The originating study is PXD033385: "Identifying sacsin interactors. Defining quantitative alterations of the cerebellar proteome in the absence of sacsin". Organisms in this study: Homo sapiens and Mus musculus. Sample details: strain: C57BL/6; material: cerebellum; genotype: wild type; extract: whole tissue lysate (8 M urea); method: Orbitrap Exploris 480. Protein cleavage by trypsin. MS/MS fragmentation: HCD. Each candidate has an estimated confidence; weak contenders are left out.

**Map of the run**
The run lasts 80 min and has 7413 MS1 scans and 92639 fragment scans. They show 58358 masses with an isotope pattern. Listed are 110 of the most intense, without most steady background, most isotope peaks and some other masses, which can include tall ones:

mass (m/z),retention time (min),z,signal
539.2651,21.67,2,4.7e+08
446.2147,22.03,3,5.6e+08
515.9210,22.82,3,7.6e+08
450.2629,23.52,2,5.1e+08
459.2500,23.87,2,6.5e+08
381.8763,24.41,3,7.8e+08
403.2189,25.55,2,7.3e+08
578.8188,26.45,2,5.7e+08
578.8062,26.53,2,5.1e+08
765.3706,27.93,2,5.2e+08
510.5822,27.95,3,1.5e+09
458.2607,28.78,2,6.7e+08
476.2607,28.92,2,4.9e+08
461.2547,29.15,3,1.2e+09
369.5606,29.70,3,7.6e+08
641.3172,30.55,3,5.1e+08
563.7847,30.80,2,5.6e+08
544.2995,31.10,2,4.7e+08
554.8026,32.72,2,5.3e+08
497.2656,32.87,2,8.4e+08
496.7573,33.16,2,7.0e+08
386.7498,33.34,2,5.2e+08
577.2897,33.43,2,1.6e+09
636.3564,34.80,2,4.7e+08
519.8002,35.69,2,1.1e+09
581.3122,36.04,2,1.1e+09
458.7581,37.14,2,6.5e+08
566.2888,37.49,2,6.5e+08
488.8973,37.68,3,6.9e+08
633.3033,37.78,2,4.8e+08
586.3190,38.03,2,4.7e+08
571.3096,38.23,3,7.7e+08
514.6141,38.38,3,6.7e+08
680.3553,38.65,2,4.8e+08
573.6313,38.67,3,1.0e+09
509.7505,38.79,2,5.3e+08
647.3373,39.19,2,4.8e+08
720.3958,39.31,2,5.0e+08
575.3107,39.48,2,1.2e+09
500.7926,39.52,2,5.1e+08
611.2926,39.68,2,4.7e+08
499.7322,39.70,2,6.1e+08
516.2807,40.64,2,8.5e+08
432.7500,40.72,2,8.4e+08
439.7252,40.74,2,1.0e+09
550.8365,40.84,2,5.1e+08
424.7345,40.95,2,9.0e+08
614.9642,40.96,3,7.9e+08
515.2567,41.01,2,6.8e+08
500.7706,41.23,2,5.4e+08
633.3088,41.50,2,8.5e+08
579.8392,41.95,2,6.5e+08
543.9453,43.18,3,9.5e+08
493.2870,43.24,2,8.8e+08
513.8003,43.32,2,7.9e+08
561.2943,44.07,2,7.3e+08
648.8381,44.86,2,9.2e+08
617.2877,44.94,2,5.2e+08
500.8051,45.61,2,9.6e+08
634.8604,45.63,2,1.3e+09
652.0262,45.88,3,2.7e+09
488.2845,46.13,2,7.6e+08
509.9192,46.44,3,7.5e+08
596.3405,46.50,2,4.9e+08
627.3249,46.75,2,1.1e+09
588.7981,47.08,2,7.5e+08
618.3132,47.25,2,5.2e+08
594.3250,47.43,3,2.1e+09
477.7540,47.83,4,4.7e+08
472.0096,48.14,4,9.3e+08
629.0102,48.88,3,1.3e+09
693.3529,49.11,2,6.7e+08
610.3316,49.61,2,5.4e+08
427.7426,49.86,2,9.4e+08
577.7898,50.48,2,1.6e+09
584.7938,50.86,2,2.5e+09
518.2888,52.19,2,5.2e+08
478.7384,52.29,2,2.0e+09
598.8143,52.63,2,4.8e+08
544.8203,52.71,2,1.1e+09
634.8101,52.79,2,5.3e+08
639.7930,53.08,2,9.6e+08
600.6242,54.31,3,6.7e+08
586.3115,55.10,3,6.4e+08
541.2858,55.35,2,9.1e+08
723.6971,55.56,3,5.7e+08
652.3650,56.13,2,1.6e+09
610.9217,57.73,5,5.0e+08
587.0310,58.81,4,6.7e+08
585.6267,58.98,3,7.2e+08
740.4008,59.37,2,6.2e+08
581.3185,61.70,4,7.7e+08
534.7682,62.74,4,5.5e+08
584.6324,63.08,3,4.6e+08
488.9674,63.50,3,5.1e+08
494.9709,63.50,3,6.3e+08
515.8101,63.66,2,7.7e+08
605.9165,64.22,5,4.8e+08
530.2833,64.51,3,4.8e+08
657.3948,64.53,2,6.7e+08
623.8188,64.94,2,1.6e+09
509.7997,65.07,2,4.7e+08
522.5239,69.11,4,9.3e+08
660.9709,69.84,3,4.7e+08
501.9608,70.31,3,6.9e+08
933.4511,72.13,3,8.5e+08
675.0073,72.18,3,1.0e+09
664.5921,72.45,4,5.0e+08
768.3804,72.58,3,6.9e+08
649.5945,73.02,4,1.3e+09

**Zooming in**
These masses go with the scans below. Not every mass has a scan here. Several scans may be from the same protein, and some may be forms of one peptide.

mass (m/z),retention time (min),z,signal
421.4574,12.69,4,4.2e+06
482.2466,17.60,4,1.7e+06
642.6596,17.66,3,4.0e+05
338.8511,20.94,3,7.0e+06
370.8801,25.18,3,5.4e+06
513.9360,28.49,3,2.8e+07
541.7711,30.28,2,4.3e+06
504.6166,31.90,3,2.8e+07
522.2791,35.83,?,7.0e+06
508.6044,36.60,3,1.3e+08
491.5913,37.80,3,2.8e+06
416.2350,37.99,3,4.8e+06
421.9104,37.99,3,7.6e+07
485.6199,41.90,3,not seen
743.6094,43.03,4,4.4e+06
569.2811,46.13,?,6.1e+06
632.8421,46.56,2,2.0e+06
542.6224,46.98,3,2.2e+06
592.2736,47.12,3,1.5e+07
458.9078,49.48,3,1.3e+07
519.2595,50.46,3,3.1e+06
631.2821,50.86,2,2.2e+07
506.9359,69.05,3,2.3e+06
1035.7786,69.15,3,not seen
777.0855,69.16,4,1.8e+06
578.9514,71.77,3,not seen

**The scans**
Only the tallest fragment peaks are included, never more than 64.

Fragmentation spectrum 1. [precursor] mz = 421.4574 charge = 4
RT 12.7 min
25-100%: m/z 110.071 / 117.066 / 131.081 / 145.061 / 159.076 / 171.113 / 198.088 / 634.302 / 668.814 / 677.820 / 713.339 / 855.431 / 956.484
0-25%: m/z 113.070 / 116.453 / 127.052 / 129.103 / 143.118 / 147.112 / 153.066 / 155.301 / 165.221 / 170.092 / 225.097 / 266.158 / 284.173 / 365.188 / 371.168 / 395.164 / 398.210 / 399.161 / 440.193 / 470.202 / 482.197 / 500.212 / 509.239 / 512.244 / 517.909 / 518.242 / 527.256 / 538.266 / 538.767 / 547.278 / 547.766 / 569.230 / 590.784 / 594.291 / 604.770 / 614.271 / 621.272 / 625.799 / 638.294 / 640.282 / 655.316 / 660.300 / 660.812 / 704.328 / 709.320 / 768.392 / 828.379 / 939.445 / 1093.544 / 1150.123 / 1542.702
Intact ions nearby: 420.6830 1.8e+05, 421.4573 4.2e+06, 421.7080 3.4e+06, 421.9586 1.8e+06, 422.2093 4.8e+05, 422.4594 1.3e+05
Matches:
1. LGSASSSHTSIQENHK	confident
Protein: Calcium/calmodulin-dependent protein kinase type IV (Camk4, P08414)
Assigned peaks: 147.112 y1, 284.173 y2, 398.210 y3, 527.256 y4, 655.316 y5, 768.392 y6, 855.431 y7, 956.484 y8, 1093.544 y9, 547.278 y9^2+, 365.188 y9^3+, 590.784 y10^2+, 634.302 y11^2+, 677.820 y12^2+, 713.339 y13^2+, 171.113 b2, 828.379 b9, 129.103 y1-18, 509.239 y4-18, 638.294 y5-17, 939.445 y8-17, 538.266 y9-18^2+, 538.767 y9-17^2+, 625.799 y11-17^2+, 668.814 y12-18^2+, 704.328 y13-18^2+, 709.320 b8-18, 143.118 a2, 117.066 GS-28 internal, 127.052 GS-18 internal, 131.081 SA-28 internal, 145.061 GS internal, 159.076 SA internal, 225.097 SH internal, 399.161 SSSH internal, 110.071 imm. H

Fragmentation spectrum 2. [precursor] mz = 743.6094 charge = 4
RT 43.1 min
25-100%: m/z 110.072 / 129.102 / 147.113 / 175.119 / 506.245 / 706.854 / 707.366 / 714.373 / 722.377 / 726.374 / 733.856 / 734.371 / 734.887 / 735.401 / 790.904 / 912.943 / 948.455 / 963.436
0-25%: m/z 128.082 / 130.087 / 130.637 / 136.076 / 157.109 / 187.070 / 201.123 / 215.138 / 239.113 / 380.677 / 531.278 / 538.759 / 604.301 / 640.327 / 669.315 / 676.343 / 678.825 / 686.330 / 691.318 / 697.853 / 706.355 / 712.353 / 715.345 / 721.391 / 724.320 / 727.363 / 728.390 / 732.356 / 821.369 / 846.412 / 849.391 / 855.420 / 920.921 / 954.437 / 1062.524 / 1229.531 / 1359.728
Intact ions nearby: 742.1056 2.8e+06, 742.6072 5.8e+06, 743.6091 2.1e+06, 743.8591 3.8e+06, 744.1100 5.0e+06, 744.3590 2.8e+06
Matches:
1. RSSSAMASANLADEPAPDVEAEDGRLGVR	fairly confident
Protein: Caskin-1 (Caskin1, Q6P9K8)
Assigned peaks: 175.119 y1, 706.854 y13^2+, 790.904 y15^2+, 855.420 y16^2+, 912.943 y17^2+, 948.455 y18^2+, 691.318 b7, 849.391 b9, 963.436 b10, 538.759 b11^2+, 157.109 y1-18, 697.853 y13-18^2+, 733.856 y14-17^2+, 846.412 y16-18^2+, 380.677 b8-18^2+

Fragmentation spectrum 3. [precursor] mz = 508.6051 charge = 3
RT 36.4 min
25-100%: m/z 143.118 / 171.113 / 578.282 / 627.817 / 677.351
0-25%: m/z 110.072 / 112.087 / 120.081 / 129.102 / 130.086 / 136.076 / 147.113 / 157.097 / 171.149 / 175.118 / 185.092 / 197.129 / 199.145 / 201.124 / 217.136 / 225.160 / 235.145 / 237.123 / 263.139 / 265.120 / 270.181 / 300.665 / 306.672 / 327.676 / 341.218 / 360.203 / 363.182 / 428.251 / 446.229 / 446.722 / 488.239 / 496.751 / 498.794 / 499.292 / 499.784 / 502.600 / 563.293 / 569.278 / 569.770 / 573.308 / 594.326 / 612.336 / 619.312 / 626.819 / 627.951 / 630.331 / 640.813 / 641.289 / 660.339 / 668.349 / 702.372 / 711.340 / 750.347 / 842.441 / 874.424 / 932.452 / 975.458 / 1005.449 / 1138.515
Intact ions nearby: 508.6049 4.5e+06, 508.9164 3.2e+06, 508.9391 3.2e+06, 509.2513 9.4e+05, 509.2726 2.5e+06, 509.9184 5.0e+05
Matches:
1. GIVVYTGDRTVMGR	confident
Protein: Sodium/potassium-transporting ATPase subunit alpha-1 (Atp1a1, Q8VDN2)
Assigned peaks: 175.118 y1, 363.182 y3, 563.293 y5, 360.203 y6^2+, 446.229 y8^2+, 496.751 y9^2+, 578.282 y10^2+, 627.817 y11^2+, 677.351 y12^2+, 171.113 b2, 270.181 b3, 702.372 y6-17, 874.424 y8-17, 975.458 y9-17, 488.239 y9-17^2+, 569.278 y10-18^2+, 569.770 y10-17^2+, 668.349 y12-18^2+, 143.118 a2, 502.600 precursor-18^3+, 171.149 VV-28 internal, 199.145 VV internal, 201.124 TV internal, 235.145 VY-28 internal, 237.123 YT-28 internal, 263.139 VY internal, 265.120 YT internal, 112.087 imm. R-17, 136.076 imm. Y

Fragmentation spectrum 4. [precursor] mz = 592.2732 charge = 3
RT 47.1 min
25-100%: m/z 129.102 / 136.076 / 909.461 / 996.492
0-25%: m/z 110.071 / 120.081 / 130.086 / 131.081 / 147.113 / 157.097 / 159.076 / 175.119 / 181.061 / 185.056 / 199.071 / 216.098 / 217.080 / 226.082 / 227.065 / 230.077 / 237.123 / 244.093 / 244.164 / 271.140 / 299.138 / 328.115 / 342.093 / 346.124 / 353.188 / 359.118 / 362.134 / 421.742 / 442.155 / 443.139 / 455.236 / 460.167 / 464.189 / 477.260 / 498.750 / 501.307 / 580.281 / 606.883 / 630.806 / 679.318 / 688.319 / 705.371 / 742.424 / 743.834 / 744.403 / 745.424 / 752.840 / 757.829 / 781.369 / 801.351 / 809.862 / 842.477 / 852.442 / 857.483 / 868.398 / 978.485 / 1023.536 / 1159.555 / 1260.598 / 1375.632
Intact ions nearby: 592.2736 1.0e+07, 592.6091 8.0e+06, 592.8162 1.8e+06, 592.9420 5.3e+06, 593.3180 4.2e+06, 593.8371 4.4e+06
Matches:
1. GVNEDTYSGFLDCARK	confident
Protein: Mitochondrial glutamate carrier 1 (Slc25a22, Q9D6M3)
Assigned peaks: 147.113 y1, 477.260 y4, 705.371 y6, 353.188 y6^2+, 852.442 y7, 909.461 y8, 455.236 y8^2+, 996.492 y9, 498.750 y9^2+, 1159.555 y10, 580.281 y10^2+, 1260.598 y11, 630.806 y11^2+, 1375.632 y12, 688.319 y12^2+, 752.840 y13^2+, 809.862 y14^2+, 157.097 b2, 271.140 b3, 130.086 y1-17, 978.485 y9-18, 679.318 y12-18^2+, 743.834 y13-18^2+, 801.351 y14-17^2+, 129.102 a2, 199.071 DT-18 internal, 216.098 NE-28 internal, 217.080 DT internal, 226.082 NE-18 internal, 244.093 NE internal, 328.115 EDT-18 internal, 346.124 EDT internal, 359.118 NED internal, 460.167 NEDT internal, 120.081 imm. F, 136.076 imm. Y

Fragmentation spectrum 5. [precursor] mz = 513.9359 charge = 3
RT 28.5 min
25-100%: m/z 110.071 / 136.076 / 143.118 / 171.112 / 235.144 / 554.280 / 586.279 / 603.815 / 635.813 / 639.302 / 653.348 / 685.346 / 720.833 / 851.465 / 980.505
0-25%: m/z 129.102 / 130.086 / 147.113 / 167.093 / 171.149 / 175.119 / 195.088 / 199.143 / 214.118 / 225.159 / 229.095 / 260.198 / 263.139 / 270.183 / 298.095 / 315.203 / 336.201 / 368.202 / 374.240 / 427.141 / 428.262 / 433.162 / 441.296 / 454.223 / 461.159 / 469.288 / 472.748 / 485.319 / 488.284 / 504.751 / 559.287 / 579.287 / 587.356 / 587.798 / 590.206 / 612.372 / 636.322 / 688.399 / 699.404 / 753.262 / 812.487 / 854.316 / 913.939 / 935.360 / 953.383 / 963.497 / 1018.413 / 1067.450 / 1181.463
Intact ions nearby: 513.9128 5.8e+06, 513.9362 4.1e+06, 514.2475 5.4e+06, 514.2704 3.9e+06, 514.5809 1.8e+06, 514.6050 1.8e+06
Against scan 3, the neutral mass is about 15.99 Da heavier. The peaks in common include scan 3's b2, b3 and y1. Shifted by that mass, divided by the ion's charge: that scan's y5 to 579.287, y6^2+ to 368.202, y8^2+ to 454.223, y9^2+ to 504.751, y10^2+ to 586.279.
Matches:
1. GIVVYTGDRTVM[Oxidation]GR	confident
Protein: Sodium/potassium-transporting ATPase subunit alpha-1 (Atp1a1, Q8VDN2)
Assigned peaks: 175.119 y1, 579.287 y5, 368.202 y6^2+, 454.223 y8^2+, 504.751 y9^2+, 586.279 y10^2+, 635.813 y11^2+, 685.346 y12^2+, 171.112 b2, 270.183 b3, 336.201 y6-64^2+, 554.280 y10-64^2+, 603.815 y11-64^2+, 653.348 y12-64^2+, 472.748 b9-17^2+, 143.118 a2, 136.076 imm. Y

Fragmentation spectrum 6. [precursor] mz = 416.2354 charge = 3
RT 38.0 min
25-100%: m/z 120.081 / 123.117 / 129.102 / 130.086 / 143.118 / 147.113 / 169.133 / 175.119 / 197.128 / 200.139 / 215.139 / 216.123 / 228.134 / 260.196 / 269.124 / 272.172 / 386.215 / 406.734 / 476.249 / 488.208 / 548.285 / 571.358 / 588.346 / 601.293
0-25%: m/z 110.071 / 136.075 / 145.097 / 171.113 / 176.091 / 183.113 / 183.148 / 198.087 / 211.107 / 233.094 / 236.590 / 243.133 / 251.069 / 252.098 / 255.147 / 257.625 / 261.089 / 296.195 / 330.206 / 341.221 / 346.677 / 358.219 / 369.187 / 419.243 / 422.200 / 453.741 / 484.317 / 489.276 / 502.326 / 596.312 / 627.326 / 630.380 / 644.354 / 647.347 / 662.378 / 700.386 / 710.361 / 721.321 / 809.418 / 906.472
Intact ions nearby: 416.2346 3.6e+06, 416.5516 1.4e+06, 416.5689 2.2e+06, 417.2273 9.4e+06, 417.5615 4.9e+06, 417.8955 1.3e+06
Matches:
1. LNIPVNQ[Ammonia-loss]VNPR	tentative
2. LNIPVN[Ammonia-loss]QVNPR	doubtful
Localization is not certain.
Protein: Sodium/potassium-transporting ATPase subunit alpha-1 (Atp1a1, Q8VDN2), if the peptide is right
Assigned peaks (top candidate): 175.119 y1, 272.172 y2, 386.215 y3, 596.312 y5, 710.361 y6, 809.418 y7, 906.472 y8, 453.741 y8^2+, 228.134 b2, 341.221 b3, 255.147 y2-17, 369.187 y3-17, 211.107 b2-17, 200.139 a2, 422.200 PVNQ[Ammonia-loss] internal

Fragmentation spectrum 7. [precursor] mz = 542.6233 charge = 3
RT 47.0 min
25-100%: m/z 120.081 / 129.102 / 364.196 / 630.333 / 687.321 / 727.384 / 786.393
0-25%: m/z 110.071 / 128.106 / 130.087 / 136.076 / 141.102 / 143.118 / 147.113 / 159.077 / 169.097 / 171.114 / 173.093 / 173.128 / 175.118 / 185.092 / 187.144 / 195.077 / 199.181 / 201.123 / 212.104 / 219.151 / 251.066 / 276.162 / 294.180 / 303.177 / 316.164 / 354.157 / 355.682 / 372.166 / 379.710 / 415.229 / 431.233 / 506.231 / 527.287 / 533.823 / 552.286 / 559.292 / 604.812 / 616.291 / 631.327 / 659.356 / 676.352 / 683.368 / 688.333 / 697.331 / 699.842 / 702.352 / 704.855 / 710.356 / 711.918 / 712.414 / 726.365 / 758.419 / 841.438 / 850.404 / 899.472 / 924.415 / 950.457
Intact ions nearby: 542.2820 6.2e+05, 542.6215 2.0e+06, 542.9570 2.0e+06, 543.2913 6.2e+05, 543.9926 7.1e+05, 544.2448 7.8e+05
Matches:
1. SFHPFAVLPAQQQR	confident
Protein: Gasdermin-E (Gsdme, Q9Z2D3)
Assigned peaks: 175.118 y1, 303.177 y2, 431.233 y3, 559.292 y4, 630.333 y5, 727.384 y6, 364.196 y6^2+, 372.166 b3, 616.291 b5, 687.321 b6, 786.393 b7, 899.472 b8, 726.365 b13^2+, 710.356 y6-17, 355.682 y6-17^2+, 354.157 b3-18, 141.102 PA-28 internal, 143.118 AV-28 internal, 169.097 PA internal, 171.114 AV internal, 316.164 PFA internal, 110.071 imm. H, 120.081 imm. F

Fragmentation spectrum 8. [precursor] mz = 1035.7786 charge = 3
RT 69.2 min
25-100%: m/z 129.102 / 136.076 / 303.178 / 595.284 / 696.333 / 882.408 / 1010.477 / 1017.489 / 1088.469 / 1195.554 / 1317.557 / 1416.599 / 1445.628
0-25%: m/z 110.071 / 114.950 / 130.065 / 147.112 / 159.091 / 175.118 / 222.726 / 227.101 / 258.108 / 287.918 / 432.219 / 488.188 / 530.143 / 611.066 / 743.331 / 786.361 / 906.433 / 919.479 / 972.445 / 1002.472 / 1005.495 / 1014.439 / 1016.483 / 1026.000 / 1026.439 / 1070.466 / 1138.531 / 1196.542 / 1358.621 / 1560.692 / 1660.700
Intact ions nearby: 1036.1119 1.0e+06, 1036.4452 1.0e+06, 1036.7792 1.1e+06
Matches:
1. ETWDDRWVNDVEDSYGQQWTYEQR	confident
Protein: Sodium/potassium-transporting ATPase subunit alpha-1 (Atp1a1, Q8VDN2)
Assigned peaks: 175.118 y1, 303.178 y2, 432.219 y3, 595.284 y4, 696.333 y5, 882.408 y6, 1010.477 y7, 1138.531 y8, 1195.554 y9, 1358.621 y10, 1445.628 y11, 1560.692 y12, 1088.469 b8, 1317.557 b10, 1416.599 b11, 1660.700 b13, 1070.466 b8-18, 258.108 EQ internal, 136.076 imm. Y, 159.091 imm. W

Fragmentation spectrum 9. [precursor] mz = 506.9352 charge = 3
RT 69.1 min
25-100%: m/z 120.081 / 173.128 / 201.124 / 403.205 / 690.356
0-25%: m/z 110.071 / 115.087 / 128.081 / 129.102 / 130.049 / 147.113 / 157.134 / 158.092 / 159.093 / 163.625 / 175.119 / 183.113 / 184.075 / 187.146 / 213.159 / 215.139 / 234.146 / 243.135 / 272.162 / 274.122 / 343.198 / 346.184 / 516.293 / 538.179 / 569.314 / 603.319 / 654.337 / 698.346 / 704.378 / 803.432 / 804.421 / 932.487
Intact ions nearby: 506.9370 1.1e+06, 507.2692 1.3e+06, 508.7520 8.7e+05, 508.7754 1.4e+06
Matches:
1. SIAAMLELSSIGGGGR	confident
Protein: Caskin-1 (Caskin1, Q6P9K8)
Assigned peaks: 175.119 y1, 346.184 y4, 403.205 y5, 516.293 y6, 603.319 y7, 690.356 y8, 803.432 y9, 932.487 y10, 201.124 b2, 272.162 b3, 343.198 b4, 158.092 y1-17, 183.113 b2-18, 569.314 b6-18, 698.346 b7-18, 173.128 a2, 215.139 LE-28 internal, 243.135 LE internal, 274.122 AAM internal

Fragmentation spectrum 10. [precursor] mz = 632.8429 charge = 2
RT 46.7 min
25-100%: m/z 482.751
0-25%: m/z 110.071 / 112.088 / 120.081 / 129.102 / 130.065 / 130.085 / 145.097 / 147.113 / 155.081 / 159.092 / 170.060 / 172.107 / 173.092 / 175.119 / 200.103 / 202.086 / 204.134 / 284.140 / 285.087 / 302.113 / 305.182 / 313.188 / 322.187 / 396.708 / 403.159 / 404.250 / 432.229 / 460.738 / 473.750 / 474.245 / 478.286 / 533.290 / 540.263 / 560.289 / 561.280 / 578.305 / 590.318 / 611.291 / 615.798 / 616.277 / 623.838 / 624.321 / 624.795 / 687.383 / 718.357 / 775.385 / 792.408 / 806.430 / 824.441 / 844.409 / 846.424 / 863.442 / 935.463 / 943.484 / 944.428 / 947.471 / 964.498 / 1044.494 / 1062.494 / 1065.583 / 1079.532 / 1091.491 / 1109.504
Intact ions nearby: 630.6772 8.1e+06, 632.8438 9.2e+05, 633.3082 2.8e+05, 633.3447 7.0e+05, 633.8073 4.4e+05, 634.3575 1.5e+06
Matches:
1. QALQHPWVTGK	confident
Protein: Calcium/calmodulin-dependent protein kinase type IV (Camk4, P08414)
Assigned peaks: 147.113 y1, 204.134 y2, 305.182 y3, 404.250 y4, 687.383 y6, 824.441 y7, 1065.583 y9, 533.290 y9^2+, 200.103 b2, 313.188 b3, 578.305 b5, 129.102 y1-18, 130.085 y1-17, 806.430 y7-18, 560.289 b5-18, 561.280 b5-17, 844.409 b7-17, 943.484 b8-17, 172.107 a2, 623.838 precursor-18^2+, 110.071 imm. H, 159.092 imm. W

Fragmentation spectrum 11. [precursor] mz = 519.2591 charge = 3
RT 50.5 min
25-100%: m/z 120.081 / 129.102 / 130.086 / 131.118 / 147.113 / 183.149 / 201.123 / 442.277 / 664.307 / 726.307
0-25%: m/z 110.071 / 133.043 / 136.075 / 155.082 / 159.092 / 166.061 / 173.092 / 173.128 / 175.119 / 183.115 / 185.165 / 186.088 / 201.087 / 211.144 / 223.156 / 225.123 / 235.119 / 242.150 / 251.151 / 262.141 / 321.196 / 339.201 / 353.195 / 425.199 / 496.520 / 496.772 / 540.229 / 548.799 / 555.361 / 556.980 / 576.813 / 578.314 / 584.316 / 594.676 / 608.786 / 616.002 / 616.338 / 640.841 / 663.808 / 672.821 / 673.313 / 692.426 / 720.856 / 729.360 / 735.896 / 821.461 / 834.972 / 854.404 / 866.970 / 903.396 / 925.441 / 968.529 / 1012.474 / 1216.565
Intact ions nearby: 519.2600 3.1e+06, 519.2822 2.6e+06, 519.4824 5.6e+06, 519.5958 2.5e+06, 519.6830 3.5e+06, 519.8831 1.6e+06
Matches:
1. EVC[Carbamidomethyl]AGAFEHLPGLR	confident
Protein: Trophoblast glycoprotein (Tpbg, Q9Z0L0)
Assigned peaks: 175.119 y1, 442.277 y4, 555.361 y5, 692.426 y6, 821.461 y7, 968.529 y8, 548.799 y10^2+, 584.316 y11^2+, 201.123 a2, 110.071 imm. H, 120.081 imm. F, 133.043 imm. C(cam)

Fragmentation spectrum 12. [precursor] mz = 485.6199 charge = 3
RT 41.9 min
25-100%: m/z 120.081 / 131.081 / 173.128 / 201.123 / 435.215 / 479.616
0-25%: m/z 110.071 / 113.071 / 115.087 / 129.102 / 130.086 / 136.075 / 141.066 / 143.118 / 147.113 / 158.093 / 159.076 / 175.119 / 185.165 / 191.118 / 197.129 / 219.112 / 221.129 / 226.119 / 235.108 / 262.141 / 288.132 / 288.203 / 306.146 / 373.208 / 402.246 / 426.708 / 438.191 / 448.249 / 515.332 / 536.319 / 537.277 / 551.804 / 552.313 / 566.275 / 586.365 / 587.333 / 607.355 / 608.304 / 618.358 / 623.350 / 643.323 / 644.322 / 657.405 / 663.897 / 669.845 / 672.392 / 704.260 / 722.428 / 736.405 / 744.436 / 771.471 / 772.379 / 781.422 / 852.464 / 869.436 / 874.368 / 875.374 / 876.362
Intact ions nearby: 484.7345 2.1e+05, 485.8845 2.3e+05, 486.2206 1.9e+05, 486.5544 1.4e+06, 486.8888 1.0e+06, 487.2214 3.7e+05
Matches:
1. QLLREASAALQVR	confident
Protein: Caskin-1 (Caskin1, Q6P9K8)
Assigned peaks: 175.119 y1, 402.246 y3, 515.332 y4, 586.365 y5, 657.405 y6, 744.436 y7, 607.355 y11^2+, 663.897 y12^2+, 158.093 y1-17, 623.350 b5-17, 781.422 b7-17, 852.464 b8-17, 479.616 precursor-18^3+

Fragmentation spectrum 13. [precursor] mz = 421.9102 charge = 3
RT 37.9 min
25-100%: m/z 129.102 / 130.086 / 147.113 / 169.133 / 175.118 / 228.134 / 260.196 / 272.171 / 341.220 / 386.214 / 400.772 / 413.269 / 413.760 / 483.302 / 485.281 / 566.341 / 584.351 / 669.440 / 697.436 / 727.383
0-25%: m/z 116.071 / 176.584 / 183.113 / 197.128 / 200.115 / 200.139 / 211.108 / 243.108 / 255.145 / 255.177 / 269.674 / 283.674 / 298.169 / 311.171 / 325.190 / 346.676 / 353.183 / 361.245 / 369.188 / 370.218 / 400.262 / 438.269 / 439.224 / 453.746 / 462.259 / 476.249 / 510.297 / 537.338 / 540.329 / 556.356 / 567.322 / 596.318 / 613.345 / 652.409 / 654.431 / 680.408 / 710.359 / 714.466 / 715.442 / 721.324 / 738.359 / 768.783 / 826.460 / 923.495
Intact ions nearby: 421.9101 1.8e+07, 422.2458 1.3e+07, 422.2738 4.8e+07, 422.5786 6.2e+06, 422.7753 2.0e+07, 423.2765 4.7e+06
Matches:
1. LNIPVNQVNPR	confident
Protein: Sodium/potassium-transporting ATPase subunit alpha-1 (Atp1a1, Q8VDN2)
Assigned peaks: 175.118 y1, 272.171 y2, 386.214 y3, 485.281 y4, 613.345 y5, 727.383 y6, 826.460 y7, 923.495 y8, 462.259 y8^2+, 228.134 b2, 341.220 b3, 438.269 b4, 537.338 b5, 255.145 y2-17, 369.188 y3-17, 596.318 y5-17, 710.359 y6-17, 453.746 y8-17^2+, 211.108 b2-17, 200.139 a2, 311.171 PVN internal

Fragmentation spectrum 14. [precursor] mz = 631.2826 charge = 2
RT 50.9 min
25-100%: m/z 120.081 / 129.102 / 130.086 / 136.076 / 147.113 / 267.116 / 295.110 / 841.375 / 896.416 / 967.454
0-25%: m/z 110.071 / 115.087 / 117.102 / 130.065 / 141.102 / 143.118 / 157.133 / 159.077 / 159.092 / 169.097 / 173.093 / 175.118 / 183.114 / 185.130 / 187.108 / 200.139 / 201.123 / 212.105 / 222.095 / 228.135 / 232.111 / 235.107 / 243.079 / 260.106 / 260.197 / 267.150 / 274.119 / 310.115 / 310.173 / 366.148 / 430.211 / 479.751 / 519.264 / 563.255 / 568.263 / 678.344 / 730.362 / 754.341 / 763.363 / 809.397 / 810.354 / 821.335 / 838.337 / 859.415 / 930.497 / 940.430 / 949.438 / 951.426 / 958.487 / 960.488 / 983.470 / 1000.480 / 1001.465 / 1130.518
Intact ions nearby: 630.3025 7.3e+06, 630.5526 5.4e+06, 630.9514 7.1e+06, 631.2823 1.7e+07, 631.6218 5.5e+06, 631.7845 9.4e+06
Matches:
1. MYASMSDCLIK	confident
Protein: Mitochondrial glutamate carrier 1 (Slc25a22, Q9D6M3)
Assigned peaks: 147.113 y1, 260.197 y2, 678.344 y6, 809.397 y7, 896.416 y8, 967.454 y9, 1130.518 y10, 295.110 b2, 366.148 b3, 129.102 y1-18, 130.086 y1-17, 949.438 y9-18, 267.116 a2, 136.076 imm. Y

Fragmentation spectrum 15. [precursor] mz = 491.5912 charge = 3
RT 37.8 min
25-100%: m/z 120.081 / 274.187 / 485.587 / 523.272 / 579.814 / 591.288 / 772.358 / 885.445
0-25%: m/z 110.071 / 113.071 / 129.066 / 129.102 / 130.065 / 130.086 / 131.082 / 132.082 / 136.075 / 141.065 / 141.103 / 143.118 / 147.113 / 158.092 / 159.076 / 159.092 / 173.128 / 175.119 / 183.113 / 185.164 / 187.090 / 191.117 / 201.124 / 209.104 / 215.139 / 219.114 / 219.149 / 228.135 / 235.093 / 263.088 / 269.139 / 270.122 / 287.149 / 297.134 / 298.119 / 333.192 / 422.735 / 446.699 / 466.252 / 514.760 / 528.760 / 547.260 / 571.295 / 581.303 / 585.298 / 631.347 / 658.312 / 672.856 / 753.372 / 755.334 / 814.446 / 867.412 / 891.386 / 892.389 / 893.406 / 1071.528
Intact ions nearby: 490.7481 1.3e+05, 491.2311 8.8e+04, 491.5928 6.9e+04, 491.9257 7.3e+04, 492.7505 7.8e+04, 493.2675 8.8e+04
Matches:
1. QWLNSGRIEDVR	confident
Protein: Protein phosphatase 1 regulatory subunit 12B (Ppp1r12b, Q8BG95)
Assigned peaks: 175.119 y1, 274.187 y2, 631.347 y5, 422.735 y7^2+, 466.252 y8^2+, 523.272 y9^2+, 579.814 y10^2+, 672.856 y11^2+, 158.092 y1-17, 514.760 y9-17^2+, 571.295 y10-17^2+, 297.134 b2-18, 298.119 b2-17, 591.288 b10-18^2+, 287.149 a2, 485.587 precursor-18^3+, 228.135 LN internal, 159.092 imm. W

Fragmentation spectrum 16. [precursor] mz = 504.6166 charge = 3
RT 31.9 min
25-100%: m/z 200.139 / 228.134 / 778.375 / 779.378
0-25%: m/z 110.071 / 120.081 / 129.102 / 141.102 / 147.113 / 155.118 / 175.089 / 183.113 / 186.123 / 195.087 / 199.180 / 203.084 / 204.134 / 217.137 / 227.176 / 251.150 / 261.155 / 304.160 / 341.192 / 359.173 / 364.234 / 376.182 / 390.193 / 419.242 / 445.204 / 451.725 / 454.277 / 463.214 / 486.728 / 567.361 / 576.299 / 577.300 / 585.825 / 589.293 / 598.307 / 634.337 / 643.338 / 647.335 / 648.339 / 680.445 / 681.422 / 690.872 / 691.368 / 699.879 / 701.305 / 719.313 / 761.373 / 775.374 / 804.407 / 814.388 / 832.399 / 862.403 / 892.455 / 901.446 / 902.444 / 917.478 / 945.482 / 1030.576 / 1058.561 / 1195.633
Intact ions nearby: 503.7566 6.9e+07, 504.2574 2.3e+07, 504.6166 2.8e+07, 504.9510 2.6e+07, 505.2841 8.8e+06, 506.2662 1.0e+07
Matches:
1. ILDRC[Carbamidomethyl]SSILLHGK	confident
Protein: Sodium/potassium-transporting ATPase subunit alpha-1 (Atp1a1, Q8VDN2)
Assigned peaks: 147.113 y1, 204.134 y2, 341.192 y3, 454.277 y4, 567.361 y5, 680.445 y6, 585.825 y10^2+, 643.338 y11^2+, 699.879 y12^2+, 227.176 b2, 832.399 b7, 945.482 b8, 1058.561 b9, 129.102 y1-18, 186.123 y2-18, 419.242 y8-17^2+, 634.337 y11-18^2+, 690.872 y12-18^2+, 691.368 y12-17^2+, 814.388 b7-18, 199.180 a2, 804.407 a7, 1030.576 a9, 364.234 LLH internal, 110.071 imm. H
Apparently also in the isolation window: NIMALSDGGK [z=2] - 228.134 b2, 261.155 y3, 359.173 b3, 376.182 y4, 463.214 y5, 576.299 y6, 647.335 y7, 778.375 y8

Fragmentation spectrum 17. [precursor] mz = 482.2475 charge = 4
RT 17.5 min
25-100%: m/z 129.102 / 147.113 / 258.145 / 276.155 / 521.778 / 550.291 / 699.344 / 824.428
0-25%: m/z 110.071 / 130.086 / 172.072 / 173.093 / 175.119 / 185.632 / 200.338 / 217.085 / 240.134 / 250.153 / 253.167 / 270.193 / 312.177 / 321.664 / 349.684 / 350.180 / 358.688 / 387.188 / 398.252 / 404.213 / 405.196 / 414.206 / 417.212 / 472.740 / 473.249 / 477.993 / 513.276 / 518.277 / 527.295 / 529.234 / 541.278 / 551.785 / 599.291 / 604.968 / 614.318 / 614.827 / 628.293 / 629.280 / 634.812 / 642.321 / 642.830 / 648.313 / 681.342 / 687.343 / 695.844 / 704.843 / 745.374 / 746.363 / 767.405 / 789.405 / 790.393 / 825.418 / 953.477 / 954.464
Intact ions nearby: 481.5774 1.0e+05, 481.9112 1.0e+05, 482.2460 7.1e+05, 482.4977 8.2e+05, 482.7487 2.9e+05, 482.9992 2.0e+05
Matches:
1. IRQEDGQGPRPSSIEEK	confident
Protein: Caskin-1 (Caskin1, Q6P9K8)
Assigned peaks: 147.113 y1, 276.155 y2, 405.196 y3, 518.277 y4, 789.405 y7, 473.249 y8^2+, 521.778 y9^2+, 550.291 y10^2+, 614.318 y11^2+, 642.830 y12^2+, 604.968 y16^3+, 270.193 b2, 398.252 b3, 527.295 b4, 642.321 b5, 321.664 b5^2+, 699.344 b6, 350.180 b6^2+, 414.206 b7^2+, 704.843 b13^2+, 129.102 y1-18, 130.086 y1-17, 258.145 y2-18, 387.188 y3-18, 513.276 y9-17^2+, 541.278 y10-18^2+, 253.167 b2-17, 681.342 b6-18, 695.844 b13-18^2+, 477.993 precursor-17^4+, 529.234 RQED internal

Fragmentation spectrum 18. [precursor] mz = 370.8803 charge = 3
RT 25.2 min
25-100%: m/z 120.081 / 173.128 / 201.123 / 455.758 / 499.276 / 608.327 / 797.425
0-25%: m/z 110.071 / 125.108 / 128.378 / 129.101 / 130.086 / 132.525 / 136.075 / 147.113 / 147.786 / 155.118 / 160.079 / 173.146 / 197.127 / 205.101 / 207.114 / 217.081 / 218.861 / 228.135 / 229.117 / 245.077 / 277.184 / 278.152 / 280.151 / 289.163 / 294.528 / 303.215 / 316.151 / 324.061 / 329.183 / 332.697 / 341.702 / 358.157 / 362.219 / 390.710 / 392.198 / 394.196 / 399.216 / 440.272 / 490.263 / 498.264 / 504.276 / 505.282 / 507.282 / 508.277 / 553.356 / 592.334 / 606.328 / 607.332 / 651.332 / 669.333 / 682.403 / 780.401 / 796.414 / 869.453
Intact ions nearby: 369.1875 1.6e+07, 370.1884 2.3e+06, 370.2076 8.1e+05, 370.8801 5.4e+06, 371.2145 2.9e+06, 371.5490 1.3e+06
Matches:
1. LSLDELHRK	confident
Protein: Sodium/potassium-transporting ATPase subunit alpha-1 (Atp1a1, Q8VDN2)
Assigned peaks: 147.113 y1, 303.215 y2, 440.272 y3, 553.356 y4, 277.184 y4^2+, 682.403 y5, 341.702 y5^2+, 797.425 y6, 399.216 y6^2+, 455.758 y7^2+, 499.276 y8^2+, 201.123 b2, 129.101 y1-18, 130.086 y1-17, 332.697 y5-18^2+, 780.401 y6-17, 490.263 y8-18^2+, 173.128 a2, 217.081 DE-28 internal, 229.117 LD internal, 245.077 DE internal, 316.151 SLD internal, 358.157 LDE internal, 110.071 imm. H

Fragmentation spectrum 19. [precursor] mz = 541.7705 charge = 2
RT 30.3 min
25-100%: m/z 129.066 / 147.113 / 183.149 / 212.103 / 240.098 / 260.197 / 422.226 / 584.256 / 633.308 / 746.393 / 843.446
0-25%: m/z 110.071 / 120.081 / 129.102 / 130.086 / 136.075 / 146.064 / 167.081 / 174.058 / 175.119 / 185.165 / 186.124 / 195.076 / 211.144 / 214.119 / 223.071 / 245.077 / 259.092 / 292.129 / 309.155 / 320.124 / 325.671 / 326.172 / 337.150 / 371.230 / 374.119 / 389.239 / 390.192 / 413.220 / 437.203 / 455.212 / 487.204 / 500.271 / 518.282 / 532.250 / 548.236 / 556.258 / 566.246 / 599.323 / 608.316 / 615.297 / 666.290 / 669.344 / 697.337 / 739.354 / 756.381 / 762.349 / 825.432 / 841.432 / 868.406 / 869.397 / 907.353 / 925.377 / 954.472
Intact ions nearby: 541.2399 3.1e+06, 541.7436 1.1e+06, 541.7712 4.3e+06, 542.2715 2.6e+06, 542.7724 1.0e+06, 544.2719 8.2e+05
Matches:
1. [Glu->pyro-Glu]-EQPLDEELK	leaning
Protein: Sodium/potassium-transporting ATPase subunit alpha-1 (Atp1a1, Q8VDN2), if the peptide is right
Assigned peaks: 147.113 y1, 260.197 y2, 389.239 y3, 518.282 y4, 633.308 y5, 746.393 y6, 843.446 y7, 422.226 y7^2+, 240.098 b2, 337.150 b3, 129.102 y1-18, 130.086 y1-17, 371.230 y3-18, 500.271 y4-18, 615.297 y5-18, 825.432 y7-18, 413.220 y7-18^2+, 954.472 y8-17, 223.071 b2-17, 320.124 b3-17, 548.236 b5-17, 212.103 a2, 309.155 a3, 183.149 PL-28 internal, 211.144 PL internal, 245.077 DE internal, 259.092 EE internal, 326.172 PLD internal, 374.119 DEE internal, 455.212 PLDE internal, 487.204 LDEE internal, 584.256 PLDEE internal, 697.337 PLDEEL internal

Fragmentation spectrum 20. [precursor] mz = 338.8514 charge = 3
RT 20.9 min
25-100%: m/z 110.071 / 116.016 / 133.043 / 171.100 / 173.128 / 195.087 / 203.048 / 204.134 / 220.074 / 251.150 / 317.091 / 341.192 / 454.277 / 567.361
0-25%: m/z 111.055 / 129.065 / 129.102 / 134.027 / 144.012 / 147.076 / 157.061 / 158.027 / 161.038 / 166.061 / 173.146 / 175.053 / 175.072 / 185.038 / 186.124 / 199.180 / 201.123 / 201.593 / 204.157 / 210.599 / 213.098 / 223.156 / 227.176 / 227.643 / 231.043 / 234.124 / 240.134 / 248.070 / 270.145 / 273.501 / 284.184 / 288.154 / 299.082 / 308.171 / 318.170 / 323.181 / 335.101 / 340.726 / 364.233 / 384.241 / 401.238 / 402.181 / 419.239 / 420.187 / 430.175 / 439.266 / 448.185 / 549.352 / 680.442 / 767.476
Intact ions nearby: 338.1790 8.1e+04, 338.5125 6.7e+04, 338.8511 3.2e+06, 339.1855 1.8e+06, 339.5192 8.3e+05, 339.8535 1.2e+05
Relative to scan 16, the neutral mass is about 497.30 Da lighter. The peaks in common include that scan's y2, y3, y4, y5 and y6. Shifted by that mass: that scan's b7 to 335.101 (b3 here), b8 to 448.185 (b4 here).
Matches:
1. C[Carbamidomethyl]SSILLHGK	confident
Protein: Sodium/potassium-transporting ATPase subunit alpha-1 (Atp1a1, Q8VDN2)
Assigned peaks: 204.134 y2, 341.192 y3, 171.100 y3^2+, 454.277 y4, 227.643 y4^2+, 567.361 y5, 284.184 y5^2+, 680.442 y6, 340.726 y6^2+, 767.476 y7, 384.241 y7^2+, 248.070 b2, 335.101 b3, 448.185 b4, 129.102 y1-18, 186.124 y2-18, 323.181 y3-18, 317.091 b3-18, 430.175 b4-18, 133.043 a1, 220.074 a2, 147.076 SS-28 internal, 157.061 SS-18 internal, 173.128 SI-28 internal, 175.072 SS internal, 195.087 HG internal, 199.180 IL-28 internal, 201.123 SI internal, 223.156 LH-28 internal, 227.176 IL internal, 251.150 LH internal, 270.145 SSI-18 internal, 288.154 SSI internal, 308.171 LHG internal, 364.233 LLH internal, 401.238 SSIL internal, 110.071 imm. H

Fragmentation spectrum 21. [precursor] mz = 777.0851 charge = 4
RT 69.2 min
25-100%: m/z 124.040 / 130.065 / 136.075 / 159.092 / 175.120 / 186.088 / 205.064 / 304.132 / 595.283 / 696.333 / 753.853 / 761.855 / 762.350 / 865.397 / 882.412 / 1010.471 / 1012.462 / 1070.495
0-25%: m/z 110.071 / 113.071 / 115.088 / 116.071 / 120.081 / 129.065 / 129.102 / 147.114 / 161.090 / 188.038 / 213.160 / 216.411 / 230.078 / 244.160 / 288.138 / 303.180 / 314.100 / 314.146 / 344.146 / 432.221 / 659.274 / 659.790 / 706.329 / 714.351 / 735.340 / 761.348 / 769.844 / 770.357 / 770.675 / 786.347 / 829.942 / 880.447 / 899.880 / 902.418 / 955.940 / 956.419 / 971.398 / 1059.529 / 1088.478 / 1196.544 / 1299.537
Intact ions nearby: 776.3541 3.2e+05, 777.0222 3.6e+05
Same neutral mass as scan 8, in a different charge state and at about the same time. Shared peaks include scan 8's b8, y1, y2, y3, y4, y5, y6 and y7.
Matches:
1. ETWDDRWVNDVEDSYGQQWTYEQR	fairly confident
Protein: Sodium/potassium-transporting ATPase subunit alpha-1 (Atp1a1, Q8VDN2)
Assigned peaks: 175.120 y1, 303.180 y2, 432.221 y3, 595.283 y4, 696.333 y5, 882.412 y6, 1010.471 y7, 1088.478 b8, 659.274 b10^2+, 971.398 b7-18, 1299.537 b10-18, 314.146 GQQ internal, 344.146 DVE internal, 136.075 imm. Y, 159.092 imm. W

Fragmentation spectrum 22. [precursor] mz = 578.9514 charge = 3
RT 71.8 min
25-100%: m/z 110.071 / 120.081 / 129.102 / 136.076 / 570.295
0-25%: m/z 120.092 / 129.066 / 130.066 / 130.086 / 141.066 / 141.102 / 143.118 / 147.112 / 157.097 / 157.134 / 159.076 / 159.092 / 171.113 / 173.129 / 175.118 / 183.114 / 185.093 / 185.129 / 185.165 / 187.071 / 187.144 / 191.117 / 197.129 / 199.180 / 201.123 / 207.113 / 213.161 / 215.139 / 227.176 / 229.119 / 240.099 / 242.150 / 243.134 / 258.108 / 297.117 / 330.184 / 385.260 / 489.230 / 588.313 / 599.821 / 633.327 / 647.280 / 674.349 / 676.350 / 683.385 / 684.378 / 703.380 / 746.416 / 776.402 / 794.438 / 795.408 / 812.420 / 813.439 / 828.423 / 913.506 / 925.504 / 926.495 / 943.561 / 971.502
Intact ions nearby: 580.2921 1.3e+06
Matches:
1. DAFQNAYLELGGLGE[Dehydrated]R	doubtful
Protein: Sodium/potassium-transporting ATPase subunit alpha-1 (Atp1a1, Q8VDN2), if the peptide is right
Assigned peaks: 175.118 y1, 570.295 y6, 683.385 y7, 812.420 y8, 925.504 y9, 187.071 b2, 647.280 b6, 795.408 y8-17, 159.076 a2, 120.081 imm. F, 136.076 imm. Y

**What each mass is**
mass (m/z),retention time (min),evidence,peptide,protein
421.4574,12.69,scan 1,LGSASSSHTSIQENHK,Camk4
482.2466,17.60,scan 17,IRQEDGQGPRPSSIEEK,Caskin1
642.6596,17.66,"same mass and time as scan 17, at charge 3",IRQEDGQGPRPSSIEEK,Caskin1
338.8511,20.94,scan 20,C[Carbamidomethyl]SSILLHGK,Atp1a1
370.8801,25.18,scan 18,LSLDELHRK,Atp1a1
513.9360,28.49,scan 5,GIVVYTGDRTVM[Oxidation]GR,Atp1a1
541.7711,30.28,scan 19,[Glu->pyro-Glu]-EQPLDEELK (uncertain),"Atp1a1, if the peptide is right"
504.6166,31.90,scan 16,ILDRC[Carbamidomethyl]SSILLHGK,Atp1a1
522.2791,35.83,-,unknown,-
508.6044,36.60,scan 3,GIVVYTGDRTVMGR,Atp1a1
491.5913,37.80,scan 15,QWLNSGRIEDVR,Ppp1r12b
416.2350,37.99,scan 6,LNIPVNQ[Ammonia-loss]VNPR (only a guess),"Atp1a1, if the peptide is right"
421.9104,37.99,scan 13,LNIPVNQVNPR,Atp1a1
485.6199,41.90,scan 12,QLLREASAALQVR,Caskin1
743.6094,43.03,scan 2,RSSSAMASANLADEPAPDVEAEDGRLGVR,Caskin1
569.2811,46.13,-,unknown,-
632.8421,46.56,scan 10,QALQHPWVTGK,Camk4
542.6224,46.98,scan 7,SFHPFAVLPAQQQR,Gsdme
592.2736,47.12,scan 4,GVNEDTYSGFLDCARK,Slc25a22
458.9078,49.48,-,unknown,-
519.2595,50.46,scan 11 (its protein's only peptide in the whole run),EVC[Carbamidomethyl]AGAFEHLPGLR,Tpbg (rests on one peptide)
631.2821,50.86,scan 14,MYASMSDCLIK,Slc25a22
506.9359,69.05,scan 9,SIAAMLELSSIGGGGR,Caskin1
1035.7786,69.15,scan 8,ETWDDRWVNDVEDSYGQQWTYEQR,Atp1a1
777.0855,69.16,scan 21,ETWDDRWVNDVEDSYGQQWTYEQR,Atp1a1
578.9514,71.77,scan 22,DAFQNAYLELGGLGE[Dehydrated]R (only a guess),"Atp1a1, if the peptide is right"

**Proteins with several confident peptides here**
- Scans 1 and 10: 2 peptides of Calcium/calmodulin-dependent protein kinase type IV (Camk4, P08414). These scans cover residues 289-299 and 335-350 of its 469 residues.
- Scans 2, 9, 12 and 17: 4 peptides of Caskin-1 (Caskin1, Q6P9K8). These scans cover residues 275-287, 954-982, 1005-1020 and 1390-1406 of its 1431 residues.
- Scans 3, 5, 8, 13, 16, 18, 20 and 21: 6 peptides of Sodium/potassium-transporting ATPase subunit alpha-1 (Atp1a1, Q8VDN2). These scans cover residues 46-54, 256-269, 514-526, 648-658 and 888-911 of its 1023 residues. Scans 6, 19 and 22 may belong here too.
- Scans 4 and 14: 2 peptides of Mitochondrial glutamate carrier 1 (Slc25a22, Q9D6M3). These scans cover residues 45-55 and 259-274 of its 323 residues.